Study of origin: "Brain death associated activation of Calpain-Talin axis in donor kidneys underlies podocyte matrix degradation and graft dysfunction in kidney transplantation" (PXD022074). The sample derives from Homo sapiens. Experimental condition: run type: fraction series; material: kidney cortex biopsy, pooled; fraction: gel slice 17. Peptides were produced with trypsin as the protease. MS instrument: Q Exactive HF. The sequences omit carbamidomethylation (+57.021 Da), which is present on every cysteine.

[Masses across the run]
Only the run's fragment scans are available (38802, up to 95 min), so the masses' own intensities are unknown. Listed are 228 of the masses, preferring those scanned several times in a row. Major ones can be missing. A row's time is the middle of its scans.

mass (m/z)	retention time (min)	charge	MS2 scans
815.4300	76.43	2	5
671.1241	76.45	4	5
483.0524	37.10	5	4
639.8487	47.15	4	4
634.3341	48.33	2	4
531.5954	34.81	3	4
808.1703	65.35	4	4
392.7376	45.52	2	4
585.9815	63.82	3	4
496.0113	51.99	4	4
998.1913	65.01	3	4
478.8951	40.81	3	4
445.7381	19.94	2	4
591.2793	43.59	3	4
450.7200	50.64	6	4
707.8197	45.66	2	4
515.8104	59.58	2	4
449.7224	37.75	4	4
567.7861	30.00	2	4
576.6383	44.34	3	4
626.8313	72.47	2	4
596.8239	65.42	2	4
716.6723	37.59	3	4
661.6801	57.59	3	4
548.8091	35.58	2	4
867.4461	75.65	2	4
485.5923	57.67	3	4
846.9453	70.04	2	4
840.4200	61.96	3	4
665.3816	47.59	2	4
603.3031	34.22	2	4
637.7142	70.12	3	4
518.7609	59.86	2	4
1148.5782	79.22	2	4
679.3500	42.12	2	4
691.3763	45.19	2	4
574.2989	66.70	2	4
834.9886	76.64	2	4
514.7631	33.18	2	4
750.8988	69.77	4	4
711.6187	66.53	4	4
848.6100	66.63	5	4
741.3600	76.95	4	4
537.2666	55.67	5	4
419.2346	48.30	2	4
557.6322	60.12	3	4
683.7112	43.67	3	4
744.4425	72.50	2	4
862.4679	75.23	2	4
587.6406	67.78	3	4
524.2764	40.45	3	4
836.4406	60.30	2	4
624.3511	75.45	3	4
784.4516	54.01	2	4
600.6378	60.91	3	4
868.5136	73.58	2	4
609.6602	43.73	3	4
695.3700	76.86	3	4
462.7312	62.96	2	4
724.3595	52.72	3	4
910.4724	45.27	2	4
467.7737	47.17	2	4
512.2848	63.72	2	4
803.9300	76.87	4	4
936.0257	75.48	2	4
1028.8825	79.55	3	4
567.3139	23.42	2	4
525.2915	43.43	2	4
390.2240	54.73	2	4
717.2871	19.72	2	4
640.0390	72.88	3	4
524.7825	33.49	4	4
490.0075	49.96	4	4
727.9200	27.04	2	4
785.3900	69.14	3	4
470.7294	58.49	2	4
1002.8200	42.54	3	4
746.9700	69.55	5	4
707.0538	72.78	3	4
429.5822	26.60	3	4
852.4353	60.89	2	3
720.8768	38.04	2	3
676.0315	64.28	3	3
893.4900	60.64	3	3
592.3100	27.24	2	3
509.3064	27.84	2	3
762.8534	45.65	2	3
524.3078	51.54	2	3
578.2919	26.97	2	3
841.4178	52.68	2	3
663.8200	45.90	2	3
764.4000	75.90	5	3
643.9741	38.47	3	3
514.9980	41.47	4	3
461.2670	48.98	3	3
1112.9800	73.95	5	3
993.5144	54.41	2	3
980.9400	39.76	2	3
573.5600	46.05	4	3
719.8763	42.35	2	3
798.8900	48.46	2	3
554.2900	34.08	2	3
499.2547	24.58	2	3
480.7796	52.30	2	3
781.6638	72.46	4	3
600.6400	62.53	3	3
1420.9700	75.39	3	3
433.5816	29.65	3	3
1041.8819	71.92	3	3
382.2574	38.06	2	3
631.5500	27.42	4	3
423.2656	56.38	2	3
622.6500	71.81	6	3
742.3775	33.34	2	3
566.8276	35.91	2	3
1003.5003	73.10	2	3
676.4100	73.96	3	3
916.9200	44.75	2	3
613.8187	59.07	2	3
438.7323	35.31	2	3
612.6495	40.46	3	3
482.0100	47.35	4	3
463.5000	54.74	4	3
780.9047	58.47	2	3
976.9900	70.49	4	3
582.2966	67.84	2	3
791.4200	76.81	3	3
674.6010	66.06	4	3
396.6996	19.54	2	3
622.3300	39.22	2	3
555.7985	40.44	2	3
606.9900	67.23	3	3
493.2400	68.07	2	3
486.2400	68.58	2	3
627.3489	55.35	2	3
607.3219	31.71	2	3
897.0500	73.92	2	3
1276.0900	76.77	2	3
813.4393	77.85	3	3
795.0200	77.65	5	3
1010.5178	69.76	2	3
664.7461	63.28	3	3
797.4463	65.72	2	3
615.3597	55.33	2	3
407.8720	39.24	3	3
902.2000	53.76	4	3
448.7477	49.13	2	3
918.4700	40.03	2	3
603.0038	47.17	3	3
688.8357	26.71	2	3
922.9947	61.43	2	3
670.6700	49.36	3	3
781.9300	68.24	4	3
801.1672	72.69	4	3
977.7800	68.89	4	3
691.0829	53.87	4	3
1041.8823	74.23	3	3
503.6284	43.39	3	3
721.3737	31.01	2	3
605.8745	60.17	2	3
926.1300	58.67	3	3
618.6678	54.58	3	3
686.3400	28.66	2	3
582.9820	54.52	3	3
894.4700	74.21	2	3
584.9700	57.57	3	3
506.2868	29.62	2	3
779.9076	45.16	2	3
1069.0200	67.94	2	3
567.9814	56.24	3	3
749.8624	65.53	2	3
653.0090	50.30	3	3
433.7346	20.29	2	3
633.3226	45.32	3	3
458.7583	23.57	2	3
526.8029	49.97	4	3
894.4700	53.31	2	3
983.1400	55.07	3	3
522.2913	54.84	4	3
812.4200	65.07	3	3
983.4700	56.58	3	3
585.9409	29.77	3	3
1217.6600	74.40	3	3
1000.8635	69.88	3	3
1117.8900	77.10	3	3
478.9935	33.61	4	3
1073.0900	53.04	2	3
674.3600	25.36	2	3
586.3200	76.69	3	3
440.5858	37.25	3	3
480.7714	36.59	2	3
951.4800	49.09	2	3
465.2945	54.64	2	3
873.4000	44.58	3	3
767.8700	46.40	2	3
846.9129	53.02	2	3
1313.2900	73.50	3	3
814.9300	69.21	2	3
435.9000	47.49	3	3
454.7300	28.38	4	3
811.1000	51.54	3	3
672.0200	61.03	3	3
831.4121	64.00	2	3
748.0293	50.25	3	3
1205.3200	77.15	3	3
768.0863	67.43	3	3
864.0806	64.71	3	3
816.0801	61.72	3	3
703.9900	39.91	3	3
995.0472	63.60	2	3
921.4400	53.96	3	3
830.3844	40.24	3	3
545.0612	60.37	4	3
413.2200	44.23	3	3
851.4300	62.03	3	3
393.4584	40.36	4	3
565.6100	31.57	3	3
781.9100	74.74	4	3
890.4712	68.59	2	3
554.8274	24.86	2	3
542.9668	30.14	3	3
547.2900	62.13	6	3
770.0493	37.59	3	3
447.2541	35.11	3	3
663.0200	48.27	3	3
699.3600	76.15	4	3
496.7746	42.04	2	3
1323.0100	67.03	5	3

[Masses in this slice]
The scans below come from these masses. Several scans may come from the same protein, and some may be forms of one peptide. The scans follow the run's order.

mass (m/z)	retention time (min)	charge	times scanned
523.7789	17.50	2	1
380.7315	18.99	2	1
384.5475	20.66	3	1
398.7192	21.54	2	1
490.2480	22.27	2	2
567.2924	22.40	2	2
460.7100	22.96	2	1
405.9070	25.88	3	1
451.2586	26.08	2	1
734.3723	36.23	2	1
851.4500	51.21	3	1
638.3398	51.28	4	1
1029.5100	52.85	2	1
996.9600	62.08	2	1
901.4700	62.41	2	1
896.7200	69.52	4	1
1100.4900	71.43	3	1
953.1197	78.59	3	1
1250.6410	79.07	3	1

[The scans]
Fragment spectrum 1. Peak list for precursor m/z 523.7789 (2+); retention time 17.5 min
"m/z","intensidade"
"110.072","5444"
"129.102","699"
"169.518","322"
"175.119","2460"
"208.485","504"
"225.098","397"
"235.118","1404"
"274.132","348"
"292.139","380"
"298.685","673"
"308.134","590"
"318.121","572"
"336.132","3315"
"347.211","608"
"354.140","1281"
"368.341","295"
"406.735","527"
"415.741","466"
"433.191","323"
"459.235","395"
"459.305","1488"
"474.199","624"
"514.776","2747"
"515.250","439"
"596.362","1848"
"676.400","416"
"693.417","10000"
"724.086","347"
Leading candidate: ESHPHGVKR
Confidence: 0.99
From: Small acidic protein (SMAP, O00193)
Peak assignments: 110.072 = Imm-H | 175.119 = y1 | 225.098 = int. SH | 235.118 = int. HP | 292.139 = int. PHG | 298.685 = y5++ | 336.132 = b3-H2O | 347.211 = y6++ | 354.140 = b3 | 415.741 = y7++ | 459.305 = y4 | 514.776 = precursor-H2O++ | 596.362 = y5 | 693.417 = y6

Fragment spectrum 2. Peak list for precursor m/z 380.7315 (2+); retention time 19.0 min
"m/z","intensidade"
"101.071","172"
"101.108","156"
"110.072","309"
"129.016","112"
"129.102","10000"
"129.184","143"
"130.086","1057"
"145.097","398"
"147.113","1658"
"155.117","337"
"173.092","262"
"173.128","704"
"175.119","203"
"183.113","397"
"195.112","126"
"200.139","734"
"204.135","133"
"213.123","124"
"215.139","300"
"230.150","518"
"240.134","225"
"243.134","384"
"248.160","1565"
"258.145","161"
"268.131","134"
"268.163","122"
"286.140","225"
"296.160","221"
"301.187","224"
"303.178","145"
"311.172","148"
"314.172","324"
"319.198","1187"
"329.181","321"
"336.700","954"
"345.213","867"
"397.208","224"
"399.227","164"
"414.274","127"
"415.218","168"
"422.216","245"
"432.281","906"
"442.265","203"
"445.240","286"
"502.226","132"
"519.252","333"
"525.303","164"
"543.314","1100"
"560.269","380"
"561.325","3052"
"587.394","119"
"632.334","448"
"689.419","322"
Leading candidate: AKELATK
Confidence: 0.99
From: Large ribosomal subunit protein eL8 (RPL7A, P62424)
Peak assignments: 101.108 = Imm-K | 129.102 = y1-H2O | 130.086 = y1-NH3 | 145.097 = int. AT-CO | 147.113 = y1 | 173.092 = int. AT | 183.113 = b2-NH3 | 200.139 = b2 | 213.123 = b4-NH3++ | 215.139 = int. EL-CO | 230.150 = y2-H2O | 240.134 = int. KE-H2O | 243.134 = int. EL | 248.160 = y2 | 258.145 = int. KE | 296.160 = int. ELA-H2O | 301.187 = a3 | 311.172 = b3-H2O | 314.172 = int. ELA | 319.198 = y3 | 329.181 = b3 | 336.700 = y6-NH3++ | 345.213 = y6++ | 414.274 = y4-H2O | 415.218 = int. ELAT | 432.281 = y4 | 442.265 = b4 | 543.314 = y5-H2O | 561.325 = y5 | 689.419 = y6

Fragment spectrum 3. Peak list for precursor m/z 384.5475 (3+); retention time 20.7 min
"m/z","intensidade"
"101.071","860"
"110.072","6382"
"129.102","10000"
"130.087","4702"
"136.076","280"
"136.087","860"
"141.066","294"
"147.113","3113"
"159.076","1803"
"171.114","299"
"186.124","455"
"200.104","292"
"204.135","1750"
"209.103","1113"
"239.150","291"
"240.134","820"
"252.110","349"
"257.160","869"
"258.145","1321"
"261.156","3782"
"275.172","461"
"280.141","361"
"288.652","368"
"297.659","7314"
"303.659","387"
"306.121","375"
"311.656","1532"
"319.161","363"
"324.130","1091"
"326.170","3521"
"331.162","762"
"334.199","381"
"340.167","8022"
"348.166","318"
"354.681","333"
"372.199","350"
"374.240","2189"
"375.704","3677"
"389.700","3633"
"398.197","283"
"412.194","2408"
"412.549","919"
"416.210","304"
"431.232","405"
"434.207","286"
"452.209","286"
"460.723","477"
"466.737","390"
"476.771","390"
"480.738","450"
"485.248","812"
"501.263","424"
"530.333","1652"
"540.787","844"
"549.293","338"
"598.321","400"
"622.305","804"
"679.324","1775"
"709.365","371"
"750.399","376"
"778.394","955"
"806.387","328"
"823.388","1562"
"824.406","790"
Leading candidate: AQREHGVLGGK
Confidence: 0.99
From: Putative hydrolase DDAH2 (DDAH2, O95865)
Peak assignments: 101.071 = Imm-Q | 110.072 = Imm-H | 129.102 = y1-H2O | 130.087 = y1-NH3 | 147.113 = y1 | 171.114 = int. LG | 186.124 = y2-H2O | 200.104 = b2 | 204.135 = y2 | 261.156 = y3 | 306.121 = int. EHG-H2O | 311.656 = b5++ | 324.130 = int. EHG | 331.162 = b6-H2O++ | 334.199 = y7++ | 340.167 = b6++ | 374.240 = y4 | 389.700 = b7++ | 476.771 = y9++ | 485.248 = b4 | 530.333 = y6 | 622.305 = b5 | 679.324 = b6 | 750.399 = a7 | 778.394 = b7

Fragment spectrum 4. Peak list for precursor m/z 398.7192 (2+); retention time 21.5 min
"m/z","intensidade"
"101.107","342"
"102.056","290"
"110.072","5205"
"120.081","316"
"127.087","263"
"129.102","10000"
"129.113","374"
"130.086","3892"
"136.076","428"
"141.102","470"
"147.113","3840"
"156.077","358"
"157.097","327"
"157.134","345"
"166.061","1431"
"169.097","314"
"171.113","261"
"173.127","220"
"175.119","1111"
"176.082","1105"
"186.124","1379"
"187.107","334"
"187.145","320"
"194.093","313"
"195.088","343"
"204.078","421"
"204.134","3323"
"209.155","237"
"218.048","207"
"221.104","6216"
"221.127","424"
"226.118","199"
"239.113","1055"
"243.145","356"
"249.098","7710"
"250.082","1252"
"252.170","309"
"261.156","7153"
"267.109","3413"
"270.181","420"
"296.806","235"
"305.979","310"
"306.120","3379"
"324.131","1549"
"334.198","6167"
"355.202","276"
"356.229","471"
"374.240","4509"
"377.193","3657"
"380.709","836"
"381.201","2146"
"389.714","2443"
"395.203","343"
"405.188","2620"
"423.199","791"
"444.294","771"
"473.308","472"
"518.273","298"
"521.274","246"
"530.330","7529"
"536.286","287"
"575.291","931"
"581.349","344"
Against scan 3, the neutral mass is about 355.20 Da lighter. Shared peaks include scan 3's y1, y2, y3, y4, y6 and y7++. Shifted by that mass: scan 3's b5 to 267.109 (b2 here), b6 to 324.131 (b3 here), b7 to 423.199 (b4 here).
Leading candidate: EHGVLGGK
Confidence: 0.99
From: Putative hydrolase DDAH2 (DDAH2, O95865)
Peak assignments: 101.107 = Imm-K | 102.056 = a1 | 110.072 = Imm-H | 129.102 = y1-H2O | 130.086 = y1-NH3 | 147.113 = y1 | 157.097 = int. GV | 171.113 = int. LG | 186.124 = y2-H2O | 187.107 = y2-NH3 | 195.088 = int. HG | 204.134 = y2 | 239.113 = a2 | 243.145 = y3-H2O | 249.098 = b2-H2O | 261.156 = y3 | 267.109 = b2 | 270.181 = int. GVL | 306.120 = b3-H2O | 324.131 = b3 | 334.198 = y7++ | 356.229 = y4-H2O | 374.240 = y4 | 389.714 = precursor-H2O++ | 395.203 = a4 | 405.188 = b4-H2O | 423.199 = b4 | 473.308 = y5 | 518.273 = b5-H2O | 530.330 = y6 | 536.286 = b5 | 575.291 = b6-H2O

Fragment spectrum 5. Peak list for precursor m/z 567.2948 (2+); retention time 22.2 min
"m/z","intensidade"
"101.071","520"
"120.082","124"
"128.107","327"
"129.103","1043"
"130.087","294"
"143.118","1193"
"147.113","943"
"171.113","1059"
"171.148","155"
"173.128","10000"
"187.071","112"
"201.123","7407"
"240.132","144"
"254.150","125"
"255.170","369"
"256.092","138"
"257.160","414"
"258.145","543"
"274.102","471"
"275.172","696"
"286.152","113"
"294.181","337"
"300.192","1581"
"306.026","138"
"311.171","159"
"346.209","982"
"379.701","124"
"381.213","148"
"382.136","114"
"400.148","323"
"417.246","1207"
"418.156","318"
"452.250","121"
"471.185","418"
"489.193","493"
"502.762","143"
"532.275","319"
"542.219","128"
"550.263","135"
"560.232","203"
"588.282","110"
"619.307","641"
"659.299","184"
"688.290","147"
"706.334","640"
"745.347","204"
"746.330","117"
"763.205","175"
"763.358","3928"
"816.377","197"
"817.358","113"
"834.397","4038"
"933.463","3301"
Leading candidate: TVVAGSSDAAQK
Confidence: 0.99
From: Putative hydrolase DDAH2 (DDAH2, O95865)
Peak assignments: 101.071 = Imm-Q | 129.103 = y1-H2O | 130.087 = y1-NH3 | 143.118 = int. VA-CO | 147.113 = y1 | 171.113 = int. VA | 173.128 = a2 | 187.071 = int. DA | 201.123 = b2 | 256.092 = int. SDA-H2O | 257.160 = y2-H2O | 258.145 = y2-NH3 | 274.102 = int. SDA | 275.172 = y2 | 300.192 = b3 | 346.209 = y3 | 417.246 = y4 | 532.275 = y5 | 619.307 = y6 | 706.334 = y7 | 745.347 = y8-H2O | 746.330 = y8-NH3 | 763.358 = y8 | 834.397 = y9 | 933.463 = y10

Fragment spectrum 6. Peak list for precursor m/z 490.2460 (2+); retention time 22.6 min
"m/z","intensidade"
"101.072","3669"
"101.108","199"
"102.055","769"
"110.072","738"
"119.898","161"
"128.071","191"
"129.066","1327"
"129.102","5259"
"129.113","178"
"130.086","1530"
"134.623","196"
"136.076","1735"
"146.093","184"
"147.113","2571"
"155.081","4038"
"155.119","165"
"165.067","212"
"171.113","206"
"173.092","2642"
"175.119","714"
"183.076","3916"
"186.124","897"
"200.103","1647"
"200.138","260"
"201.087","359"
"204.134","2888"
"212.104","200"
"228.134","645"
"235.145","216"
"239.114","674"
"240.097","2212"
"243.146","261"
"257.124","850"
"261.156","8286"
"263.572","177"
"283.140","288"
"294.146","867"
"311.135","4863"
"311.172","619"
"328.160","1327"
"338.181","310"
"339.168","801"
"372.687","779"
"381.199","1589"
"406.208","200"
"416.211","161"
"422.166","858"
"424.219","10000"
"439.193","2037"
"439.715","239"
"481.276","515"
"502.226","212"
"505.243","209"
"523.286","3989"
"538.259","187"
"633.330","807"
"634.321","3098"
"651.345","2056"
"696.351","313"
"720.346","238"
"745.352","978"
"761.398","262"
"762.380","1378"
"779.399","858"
Leading candidate: EAQQVYGGK
Confidence: 0.99
From: Prostaglandin E synthase 2 (PTGES2, Q9H7Z7)
Peak assignments: 101.072 = Imm-Q | 101.108 = Imm-K | 102.055 = a1 | 129.102 = y1-H2O | 130.086 = y1-NH3 | 136.076 = Imm-Y | 147.113 = y1 | 173.092 = a2 | 183.076 = b2-H2O | 186.124 = y2-H2O | 200.103 = int. AQ | 200.138 = int. QV-CO | 201.087 = b2 | 204.134 = y2 | 228.134 = int. QV | 243.146 = y3-H2O | 257.124 = int. QQ | 261.156 = y3 | 311.135 = b3-H2O | 328.160 = int. AQQ | 406.208 = y4-H2O | 424.219 = y4 | 439.193 = b4-H2O | 523.286 = y5 | 538.259 = b5-H2O | 634.321 = y6-NH3 | 651.345 = y6 | 762.380 = y7-NH3 | 779.399 = y7

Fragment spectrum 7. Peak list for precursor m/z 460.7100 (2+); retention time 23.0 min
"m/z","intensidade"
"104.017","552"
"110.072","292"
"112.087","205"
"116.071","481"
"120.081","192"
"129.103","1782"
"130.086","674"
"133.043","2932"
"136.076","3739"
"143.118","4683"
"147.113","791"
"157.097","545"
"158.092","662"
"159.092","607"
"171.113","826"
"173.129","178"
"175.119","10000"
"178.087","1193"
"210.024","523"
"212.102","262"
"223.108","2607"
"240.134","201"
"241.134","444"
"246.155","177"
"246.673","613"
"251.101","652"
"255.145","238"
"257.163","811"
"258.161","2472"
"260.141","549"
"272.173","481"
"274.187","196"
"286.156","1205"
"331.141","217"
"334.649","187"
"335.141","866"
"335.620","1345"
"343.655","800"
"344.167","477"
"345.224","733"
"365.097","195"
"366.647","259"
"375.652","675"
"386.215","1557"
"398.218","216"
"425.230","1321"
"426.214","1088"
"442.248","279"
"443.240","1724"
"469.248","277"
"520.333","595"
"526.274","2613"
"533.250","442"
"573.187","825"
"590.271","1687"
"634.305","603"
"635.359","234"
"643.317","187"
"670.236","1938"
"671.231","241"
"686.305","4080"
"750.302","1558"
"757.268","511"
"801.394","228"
Leading candidate: GLCGM(+15.99)GGPR
Confidence: 0.99
From: Putative hydrolase DDAH2 (DDAH2, O95865)
Peak assignments: 112.087 = Imm-R-NH3 | 133.043 = Imm-C(cam) | 143.118 = a2 | 158.092 = y1-NH3 | 171.113 = b2 | 175.119 = y1 | 212.102 = int. GGP | 255.145 = y2-NH3 | 272.173 = y2 | 331.141 = b3 | 343.655 = y7-CH4SO++ | 365.097 = int. CGM(+15.99) | 375.652 = y7++ | 386.215 = y4 | 469.248 = y5-CH4SO | 526.274 = y6-CH4SO | 533.250 = y5 | 590.271 = y6 | 686.305 = y7-CH4SO | 750.302 = y7

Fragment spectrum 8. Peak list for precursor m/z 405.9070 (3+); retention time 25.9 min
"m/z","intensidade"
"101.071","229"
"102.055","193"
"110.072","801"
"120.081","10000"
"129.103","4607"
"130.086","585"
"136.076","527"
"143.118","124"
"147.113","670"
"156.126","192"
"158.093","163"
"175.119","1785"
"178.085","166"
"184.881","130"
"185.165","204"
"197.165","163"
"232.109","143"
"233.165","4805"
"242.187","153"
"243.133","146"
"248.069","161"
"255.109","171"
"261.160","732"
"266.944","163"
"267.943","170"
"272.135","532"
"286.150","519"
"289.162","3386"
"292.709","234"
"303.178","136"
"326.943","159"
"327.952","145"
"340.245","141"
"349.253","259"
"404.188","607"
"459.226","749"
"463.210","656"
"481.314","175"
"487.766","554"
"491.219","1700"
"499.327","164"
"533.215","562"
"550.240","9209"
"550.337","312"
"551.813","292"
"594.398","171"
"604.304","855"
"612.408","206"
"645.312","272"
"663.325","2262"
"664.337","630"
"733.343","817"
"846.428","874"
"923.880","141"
Leading candidate: LKKLELSDNR
Confidence: 0.99
From: Acidic leucine-rich nuclear phosphoprotein 32 family member A (ANP32A, P39687)
Peak assignments: 102.055 = Imm-E | 158.093 = y1-NH3 | 175.119 = y1 | 242.187 = b2 | 272.135 = y2-NH3 | 289.162 = y2 | 404.188 = y3 | 487.766 = y8++ | 491.219 = y4 | 551.813 = y9++ | 594.398 = b5-H2O | 604.304 = y5 | 612.408 = b5 | 733.343 = y6 | 846.428 = y7

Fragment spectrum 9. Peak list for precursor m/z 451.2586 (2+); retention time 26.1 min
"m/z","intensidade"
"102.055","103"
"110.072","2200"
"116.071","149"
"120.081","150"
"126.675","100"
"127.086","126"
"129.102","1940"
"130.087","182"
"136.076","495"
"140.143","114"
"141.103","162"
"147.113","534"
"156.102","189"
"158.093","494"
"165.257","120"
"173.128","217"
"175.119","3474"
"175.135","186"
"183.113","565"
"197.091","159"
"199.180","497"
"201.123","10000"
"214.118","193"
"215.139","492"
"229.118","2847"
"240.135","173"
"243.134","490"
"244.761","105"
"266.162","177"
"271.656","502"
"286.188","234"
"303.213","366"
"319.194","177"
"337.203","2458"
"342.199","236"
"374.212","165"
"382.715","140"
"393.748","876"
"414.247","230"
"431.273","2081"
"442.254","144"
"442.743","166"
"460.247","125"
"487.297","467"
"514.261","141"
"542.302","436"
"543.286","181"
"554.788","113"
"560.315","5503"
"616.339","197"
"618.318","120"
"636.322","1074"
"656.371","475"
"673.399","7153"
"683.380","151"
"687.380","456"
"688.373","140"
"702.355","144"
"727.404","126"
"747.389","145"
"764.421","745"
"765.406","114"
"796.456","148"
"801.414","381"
Leading candidate: DLLEQKR
Confidence: 0.99
From: HLA class II histocompatibility antigen, DR beta 3 chain (HLA-DRB3, P79483)
Peak assignments: 102.055 = Imm-E | 158.093 = y1-NH3 | 175.119 = y1 | 201.123 = a2 | 215.139 = int. LE-CO | 229.118 = b2 | 243.134 = int. LE | 271.656 = y4-H2O++ | 286.188 = y2-NH3 | 303.213 = y2 | 337.203 = y5++ | 342.199 = b3 | 393.748 = y6++ | 414.247 = y3-NH3 | 431.273 = y3 | 442.254 = precursor-H2O++ | 442.743 = precursor-NH3++ | 542.302 = y4-H2O | 543.286 = y4-NH3 | 560.315 = y4 | 656.371 = y5-NH3 | 673.399 = y5 | 727.404 = b6

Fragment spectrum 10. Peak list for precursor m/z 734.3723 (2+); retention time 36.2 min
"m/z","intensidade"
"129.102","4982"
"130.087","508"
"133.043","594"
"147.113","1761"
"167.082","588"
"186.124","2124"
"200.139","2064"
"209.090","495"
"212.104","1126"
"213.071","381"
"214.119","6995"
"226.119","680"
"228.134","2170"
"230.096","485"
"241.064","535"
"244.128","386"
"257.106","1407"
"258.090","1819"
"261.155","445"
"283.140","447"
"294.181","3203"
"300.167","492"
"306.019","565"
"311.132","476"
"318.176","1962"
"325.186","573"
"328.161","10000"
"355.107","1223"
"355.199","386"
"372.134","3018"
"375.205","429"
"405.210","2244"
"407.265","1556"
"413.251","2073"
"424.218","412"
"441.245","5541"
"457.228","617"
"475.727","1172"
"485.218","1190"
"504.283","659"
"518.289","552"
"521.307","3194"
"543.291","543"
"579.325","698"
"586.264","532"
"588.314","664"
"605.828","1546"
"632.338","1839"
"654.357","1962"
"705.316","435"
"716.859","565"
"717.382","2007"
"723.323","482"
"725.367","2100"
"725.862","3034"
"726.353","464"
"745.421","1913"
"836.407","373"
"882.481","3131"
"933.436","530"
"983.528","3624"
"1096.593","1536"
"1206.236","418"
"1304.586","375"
Leading candidate: CPNLTHLNLSGNK
Confidence: 0.99
From: Acidic leucine-rich nuclear phosphoprotein 32 family member A (ANP32A, P39687)
Peak assignments: 129.102 = y1-H2O | 130.087 = y1-NH3 | 133.043 = a1 | 147.113 = y1 | 200.139 = int. NL-CO | 212.104 = int. PN | 228.134 = int. NL | 230.096 = a2 | 244.128 = y2-NH3 | 258.090 = b2 | 261.155 = y2 | 300.167 = y3-H2O | 318.176 = y3 | 325.186 = int. PNL | 355.107 = b3-NH3 | 372.134 = b3 | 405.210 = y4 | 475.727 = b8++ | 485.218 = b4 | 518.289 = y5 | 586.264 = b5 | 605.828 = y11++ | 632.338 = y6 | 654.357 = y12++ | 705.316 = b6-H2O | 723.323 = b6 | 725.367 = precursor-H2O++ | 725.862 = precursor-NH3++ | 745.421 = y7 | 836.407 = b7 | 882.481 = y8 | 933.436 = b8-NH3 | 983.528 = y9 | 1096.593 = y10 | 1304.586 = b12-NH3

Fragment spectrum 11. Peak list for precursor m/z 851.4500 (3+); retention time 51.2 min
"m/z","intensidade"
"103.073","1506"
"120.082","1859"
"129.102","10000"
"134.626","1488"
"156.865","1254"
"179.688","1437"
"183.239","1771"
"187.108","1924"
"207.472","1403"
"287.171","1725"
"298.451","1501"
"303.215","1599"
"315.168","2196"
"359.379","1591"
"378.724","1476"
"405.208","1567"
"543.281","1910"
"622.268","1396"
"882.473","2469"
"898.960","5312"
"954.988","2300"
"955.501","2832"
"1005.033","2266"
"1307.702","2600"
Leading candidate: VSGGLEVLAEKCPNLTHLNLSGNK via the M+2 peak
Confidence: 0.85
Also possible: something else, probability 0.15
From: Acidic leucine-rich nuclear phosphoprotein 32 family member A (ANP32A, P39687)
Peak assignments: 129.102 = y1-H2O | 187.108 = b2 | 405.208 = y4 | 543.281 = b6 | 882.473 = y8 | 954.988 = y17++ | 955.501 = b10 | 1307.702 = y12

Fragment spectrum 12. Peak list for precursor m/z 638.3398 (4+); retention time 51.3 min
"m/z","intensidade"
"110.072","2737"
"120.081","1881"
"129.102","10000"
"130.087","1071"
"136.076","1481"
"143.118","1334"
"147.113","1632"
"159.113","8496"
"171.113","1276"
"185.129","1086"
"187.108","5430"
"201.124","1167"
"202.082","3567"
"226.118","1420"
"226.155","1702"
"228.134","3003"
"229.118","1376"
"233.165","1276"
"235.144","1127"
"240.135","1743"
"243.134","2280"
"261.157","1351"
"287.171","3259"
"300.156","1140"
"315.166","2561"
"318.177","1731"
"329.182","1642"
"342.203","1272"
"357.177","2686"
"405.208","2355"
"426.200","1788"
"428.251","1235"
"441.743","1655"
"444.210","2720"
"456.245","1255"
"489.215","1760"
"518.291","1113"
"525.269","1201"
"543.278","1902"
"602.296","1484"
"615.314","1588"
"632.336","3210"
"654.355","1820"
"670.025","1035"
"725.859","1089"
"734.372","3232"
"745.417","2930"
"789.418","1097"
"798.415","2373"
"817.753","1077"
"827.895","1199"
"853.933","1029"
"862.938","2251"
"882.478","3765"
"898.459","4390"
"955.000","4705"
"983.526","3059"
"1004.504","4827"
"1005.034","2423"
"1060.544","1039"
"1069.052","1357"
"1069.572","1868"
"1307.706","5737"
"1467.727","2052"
Against scan 10, the neutral mass is about 1082.60 Da heavier. The peaks in common include scan 10's y3, y4, y5, y6, y7, y8, y9 and y12++.
Leading candidate: VSGGLEVLAEKCPNLTHLNLSGNK
Confidence: 0.99
From: Acidic leucine-rich nuclear phosphoprotein 32 family member A (ANP32A, P39687)
Peak assignments: 110.072 = Imm-H | 129.102 = y1-H2O | 130.087 = y1-NH3 | 143.118 = int. GL-CO | 147.113 = y1 | 159.113 = a2 | 171.113 = int. GL | 185.129 = int. LA | 187.108 = b2 | 201.124 = int. LS | 202.082 = int. SGG | 226.118 = b3-H2O | 228.134 = int. NL | 229.118 = int. EV | 243.134 = int. LE | 261.157 = y2 | 300.156 = int. GLE | 315.166 = int. NLS | 318.177 = y3 | 329.182 = int. AEK | 342.203 = int. LEV | 357.177 = int. GGLE | 405.208 = y4 | 428.251 = int. LNLS | 441.743 = y8++ | 489.215 = int. AEKC | 518.291 = y5 | 525.269 = b6-H2O | 543.278 = b6 | 615.314 = y6-NH3 | 632.336 = y6 | 654.355 = y12++ | 670.025 = y18+++ | 725.859 = y13-NH3++ | 734.372 = y13++ | 745.417 = y7 | 789.418 = y14-H2O++ | 798.415 = y14++ | 817.753 = y23+++ | 853.933 = y15-H2O++ | 862.938 = y15++ | 882.478 = y8 | 898.459 = y16++ | 955.000 = y17++ | 983.526 = y9 | 1060.544 = y19-NH3++ | 1069.052 = y19++ | 1307.706 = y12 | 1467.727 = y13

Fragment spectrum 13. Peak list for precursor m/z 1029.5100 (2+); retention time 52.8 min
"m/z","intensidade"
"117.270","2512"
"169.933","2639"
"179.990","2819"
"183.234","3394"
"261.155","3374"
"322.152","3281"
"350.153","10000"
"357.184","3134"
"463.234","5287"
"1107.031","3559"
Leading candidate: YWLMLNEKEAQQVYGGK via the M+1 peak
Confidence: 0.45
Also possible: YWLMLN(+0.98)EKEAQQVYGGK, probability 0.10; something else, probability 0.45
From: Prostaglandin E synthase 2 (PTGES2, Q9H7Z7), if the peptide is right
Peak assignments, assuming the first: 261.155 = y3 | 322.152 = a2 | 350.153 = b2 | 463.234 = b3

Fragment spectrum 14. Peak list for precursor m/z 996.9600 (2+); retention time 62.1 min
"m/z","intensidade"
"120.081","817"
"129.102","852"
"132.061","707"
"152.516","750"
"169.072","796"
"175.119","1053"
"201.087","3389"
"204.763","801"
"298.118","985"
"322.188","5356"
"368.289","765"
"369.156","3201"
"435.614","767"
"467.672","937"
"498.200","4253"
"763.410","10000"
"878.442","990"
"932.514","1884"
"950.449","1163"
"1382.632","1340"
Leading candidate: (-17.03)-QWAEIGFQGDDPKTDFR
Confidence: 0.99
From: ELMO domain-containing protein 2 (ELMOD2, Q8IZ81)
Peak assignments: 120.081 = Imm-F | 175.119 = y1 | 201.087 = int. AE | 298.118 = b2 | 322.188 = y2 | 369.156 = b3 | 498.200 = b4 | 763.410 = y6 | 878.442 = y7 | 1382.632 = y12

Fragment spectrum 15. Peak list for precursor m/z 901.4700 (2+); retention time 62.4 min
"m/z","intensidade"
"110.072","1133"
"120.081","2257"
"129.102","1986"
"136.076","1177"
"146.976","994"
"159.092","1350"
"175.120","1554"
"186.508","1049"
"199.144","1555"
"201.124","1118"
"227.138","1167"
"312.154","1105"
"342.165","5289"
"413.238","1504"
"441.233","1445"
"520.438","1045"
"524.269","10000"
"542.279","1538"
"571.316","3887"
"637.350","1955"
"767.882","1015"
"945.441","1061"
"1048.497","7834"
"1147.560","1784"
Leading candidate: (+26.02)-LSDVTLVPVSCSELEK
Confidence: 0.40
Also possible: something else, probability 0.60
From: Putative hydrolase DDAH2 (DDAH2, O95865), if the peptide is right
Peak assignments: 129.102 = y1-H2O | 199.144 = a2 | 201.124 = int. VT | 227.138 = b2 | 342.165 = b3 | 413.238 = a4 | 441.233 = b4 | 524.269 = b5-H2O | 542.279 = b5 | 637.350 = b6-H2O | 1048.497 = y9 | 1147.560 = y10

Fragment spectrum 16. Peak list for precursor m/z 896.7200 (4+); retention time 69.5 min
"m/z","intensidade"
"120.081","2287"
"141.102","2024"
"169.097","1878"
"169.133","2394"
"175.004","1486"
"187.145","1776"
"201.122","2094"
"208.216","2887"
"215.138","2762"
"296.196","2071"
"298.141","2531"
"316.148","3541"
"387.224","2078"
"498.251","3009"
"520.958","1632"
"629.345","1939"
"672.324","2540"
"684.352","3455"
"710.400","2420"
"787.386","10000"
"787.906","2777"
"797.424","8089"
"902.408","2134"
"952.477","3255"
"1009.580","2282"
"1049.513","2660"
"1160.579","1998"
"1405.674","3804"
Leading candidate: LSDVTLVPVSCSELEKAGAGLSSLCLVLSTRPHS via the M+1 peak
Confidence: 0.60
Also possible: something else, probability 0.40
From: Putative hydrolase DDAH2 (DDAH2, O95865), if the peptide is right
Peak assignments: 201.122 = b2 | 296.196 = int. VPV | 298.141 = b3-H2O | 316.148 = b3 | 498.251 = b5-H2O | 629.345 = b6 | 684.352 = y6 | 710.400 = b7-H2O | 797.424 = y7 | 952.477 = y27+++ | 1009.580 = y9

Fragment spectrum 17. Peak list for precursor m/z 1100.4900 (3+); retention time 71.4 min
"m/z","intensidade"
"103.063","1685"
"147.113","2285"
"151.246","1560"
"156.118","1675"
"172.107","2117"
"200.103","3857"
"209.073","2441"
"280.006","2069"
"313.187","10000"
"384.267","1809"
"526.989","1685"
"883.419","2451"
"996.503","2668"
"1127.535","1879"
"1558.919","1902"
Leading candidate: QALVNCNWSSFNDETCLMMINMFDKTK via the M+2 peak
Confidence: 0.40
Also possible: QALVNCNWSSFN(+0.98)DETCLMMINMFDKTK via the M+1 peak, probability 0.05; QALVN(+0.98)CNWSSFNDETCLMMINMFDKTK via the M+1 peak, probability 0.05; QALVNCN(+0.98)WSSFNDETCLMMINMFDKTK via the M+1 peak, probability 0.05; something else, probability 0.45
From: Peflin (PEF1, Q9UBV8), if the peptide is right
Peak assignments, assuming the first: 147.113 = y1 | 172.107 = a2 | 200.103 = b2 | 313.187 = b3 | 996.503 = y8

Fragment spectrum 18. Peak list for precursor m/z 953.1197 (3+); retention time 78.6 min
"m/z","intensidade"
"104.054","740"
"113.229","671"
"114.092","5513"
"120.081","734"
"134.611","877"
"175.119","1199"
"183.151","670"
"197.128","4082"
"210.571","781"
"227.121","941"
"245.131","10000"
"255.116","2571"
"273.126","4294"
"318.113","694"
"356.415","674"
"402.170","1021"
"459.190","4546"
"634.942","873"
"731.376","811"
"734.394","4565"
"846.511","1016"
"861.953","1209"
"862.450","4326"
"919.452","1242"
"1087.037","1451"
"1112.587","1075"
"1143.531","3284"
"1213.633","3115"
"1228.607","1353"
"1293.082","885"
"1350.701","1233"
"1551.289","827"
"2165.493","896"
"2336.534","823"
Leading candidate: (+42.01)-VMEGLDAFDDLMQHTHIQPWYLR
Confidence: 0.90
From: Prostaglandin E synthase 2 (PTGES2, Q9H7Z7)
Peak assignments: 104.054 = Imm-M | 114.092 = a1 | 120.081 = Imm-F | 175.119 = y1 | 245.131 = a2 | 255.116 = b2-H2O | 273.126 = b2 | 318.113 = int. MEG | 402.170 = b3 | 459.190 = b4 | 731.376 = y11-NH3++ | 734.394 = y5 | 861.953 = y13++ | 862.450 = y6 | 919.452 = y14++ | 1112.587 = y8 | 1143.531 = y18++ | 1213.633 = y9 | 1228.607 = y20++ | 1350.701 = y10

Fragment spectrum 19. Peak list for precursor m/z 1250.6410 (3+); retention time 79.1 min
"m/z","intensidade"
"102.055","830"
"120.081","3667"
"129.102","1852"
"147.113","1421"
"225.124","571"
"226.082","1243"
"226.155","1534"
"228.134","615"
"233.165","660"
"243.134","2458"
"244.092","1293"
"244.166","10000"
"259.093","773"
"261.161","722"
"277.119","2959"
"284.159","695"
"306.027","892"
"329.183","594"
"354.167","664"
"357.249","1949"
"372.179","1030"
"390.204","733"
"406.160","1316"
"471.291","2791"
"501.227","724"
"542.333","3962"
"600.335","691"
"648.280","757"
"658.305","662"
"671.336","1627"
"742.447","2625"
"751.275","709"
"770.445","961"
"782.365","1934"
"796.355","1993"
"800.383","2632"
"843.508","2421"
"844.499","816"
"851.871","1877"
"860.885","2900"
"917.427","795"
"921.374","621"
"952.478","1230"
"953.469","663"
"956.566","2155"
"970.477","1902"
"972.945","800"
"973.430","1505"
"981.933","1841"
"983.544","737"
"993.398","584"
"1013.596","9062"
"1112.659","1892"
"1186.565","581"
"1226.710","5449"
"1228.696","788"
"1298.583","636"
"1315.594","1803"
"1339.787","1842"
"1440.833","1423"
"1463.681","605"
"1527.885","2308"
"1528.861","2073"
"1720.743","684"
Leading candidate: (+42.01)-SNEGKLEGLTDEFEELEFLSTINVGLTSIANLPK
Confidence: 0.85
Also possible: something else, probability 0.15
From: Acidic leucine-rich nuclear phosphoprotein 32 family member A (ANP32A, P39687)
Peak assignments: 102.055 = a1 | 120.081 = Imm-F | 129.102 = y1-H2O | 147.113 = y1 | 225.124 = int. LE-H2O | 226.082 = b2-H2O | 226.155 = y2-H2O | 228.134 = int. IN | 233.165 = int. FL-CO | 243.134 = int. LE | 244.092 = b2 | 244.166 = y2 | 259.093 = int. EE | 261.161 = int. FL | 277.119 = int. EF | 329.183 = int. TIN | 354.167 = int. EEL-H2O | 357.249 = y3 | 372.179 = int. EEL | 390.204 = int. LEF | 406.160 = int. EFE | 471.291 = y4 | 542.333 = y5 | 658.305 = b12++ | 671.336 = b6 | 742.447 = y7 | 782.365 = b7-H2O | 796.355 = b14++ | 800.383 = b7 | 843.508 = y8 | 851.871 = b15-H2O++ | 860.885 = b15++ | 917.427 = b16++ | 952.478 = b9-H2O | 953.469 = b9-NH3 | 956.566 = y9 | 970.477 = b9 | 972.945 = b17-H2O++ | 973.430 = b17-NH3++ | 981.933 = b17++ | 1013.596 = y10 | 1112.659 = y11 | 1186.565 = b11 | 1226.710 = y12 | 1298.583 = b12-NH3 | 1315.594 = b12 | 1339.787 = y13 | 1440.833 = y14 | 1527.885 = y15 | 1720.743 = b15

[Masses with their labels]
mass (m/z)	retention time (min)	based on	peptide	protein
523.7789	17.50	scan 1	ESHPHGVKR	SMAP
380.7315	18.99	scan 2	AKELATK	RPL7A
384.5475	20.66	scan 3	AQREHGVLGGK	DDAH2
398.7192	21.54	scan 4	EHGVLGGK	DDAH2
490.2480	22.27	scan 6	EAQQVYGGK	PTGES2
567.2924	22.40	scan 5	TVVAGSSDAAQK	DDAH2
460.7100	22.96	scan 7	GLCGM(+15.99)GGPR	DDAH2
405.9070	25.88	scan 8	LKKLELSDNR	ANP32A
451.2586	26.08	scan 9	DLLEQKR	HLA-DRB3
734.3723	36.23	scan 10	CPNLTHLNLSGNK	ANP32A
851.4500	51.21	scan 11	VSGGLEVLAEKCPNLTHLNLSGNK via the M+2 peak	ANP32A
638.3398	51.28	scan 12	VSGGLEVLAEKCPNLTHLNLSGNK	ANP32A
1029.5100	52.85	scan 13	YWLMLNEKEAQQVYGGK via the M+1 peak (only a guess)	PTGES2, if the peptide is right
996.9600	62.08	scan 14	(-17.03)-QWAEIGFQGDDPKTDFR	ELMOD2
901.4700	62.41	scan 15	(+26.02)-LSDVTLVPVSCSELEK (only a guess)	DDAH2, if the peptide is right
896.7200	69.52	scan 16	LSDVTLVPVSCSELEKAGAGLSSLCLVLSTRPHS via the M+1 peak (uncertain)	DDAH2, if the peptide is right
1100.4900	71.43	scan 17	QALVNCNWSSFNDETCLMMINMFDKTK via the M+2 peak (only a guess)	PEF1, if the peptide is right
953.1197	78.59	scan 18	(+42.01)-VMEGLDAFDDLMQHTHIQPWYLR	PTGES2
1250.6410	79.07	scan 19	(+42.01)-SNEGKLEGLTDEFEELEFLSTINVGLTSIANLPK	ANP32A

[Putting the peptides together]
- Scans 3, 4, 5 and 7: 4 peptides of Putative hydrolase DDAH2 (DDAH2, O95865). These scans cover residues 41-51 and 174-194 of its 285 residues. Scans 15 and 16 may belong here too.
- Scans 6 and 18: 2 peptides of Prostaglandin E synthase 2 (PTGES2, Q9H7Z7). These scans cover residues 217-225 and 343-365 of its 377 residues. Scan 13 may belong here too.
- Scans 8, 10, 11, 12 and 19: 4 peptides of Acidic leucine-rich nuclear phosphoprotein 32 family member A (ANP32A, P39687). These scans cover residues 29-62 and 66-99 of its 249 residues.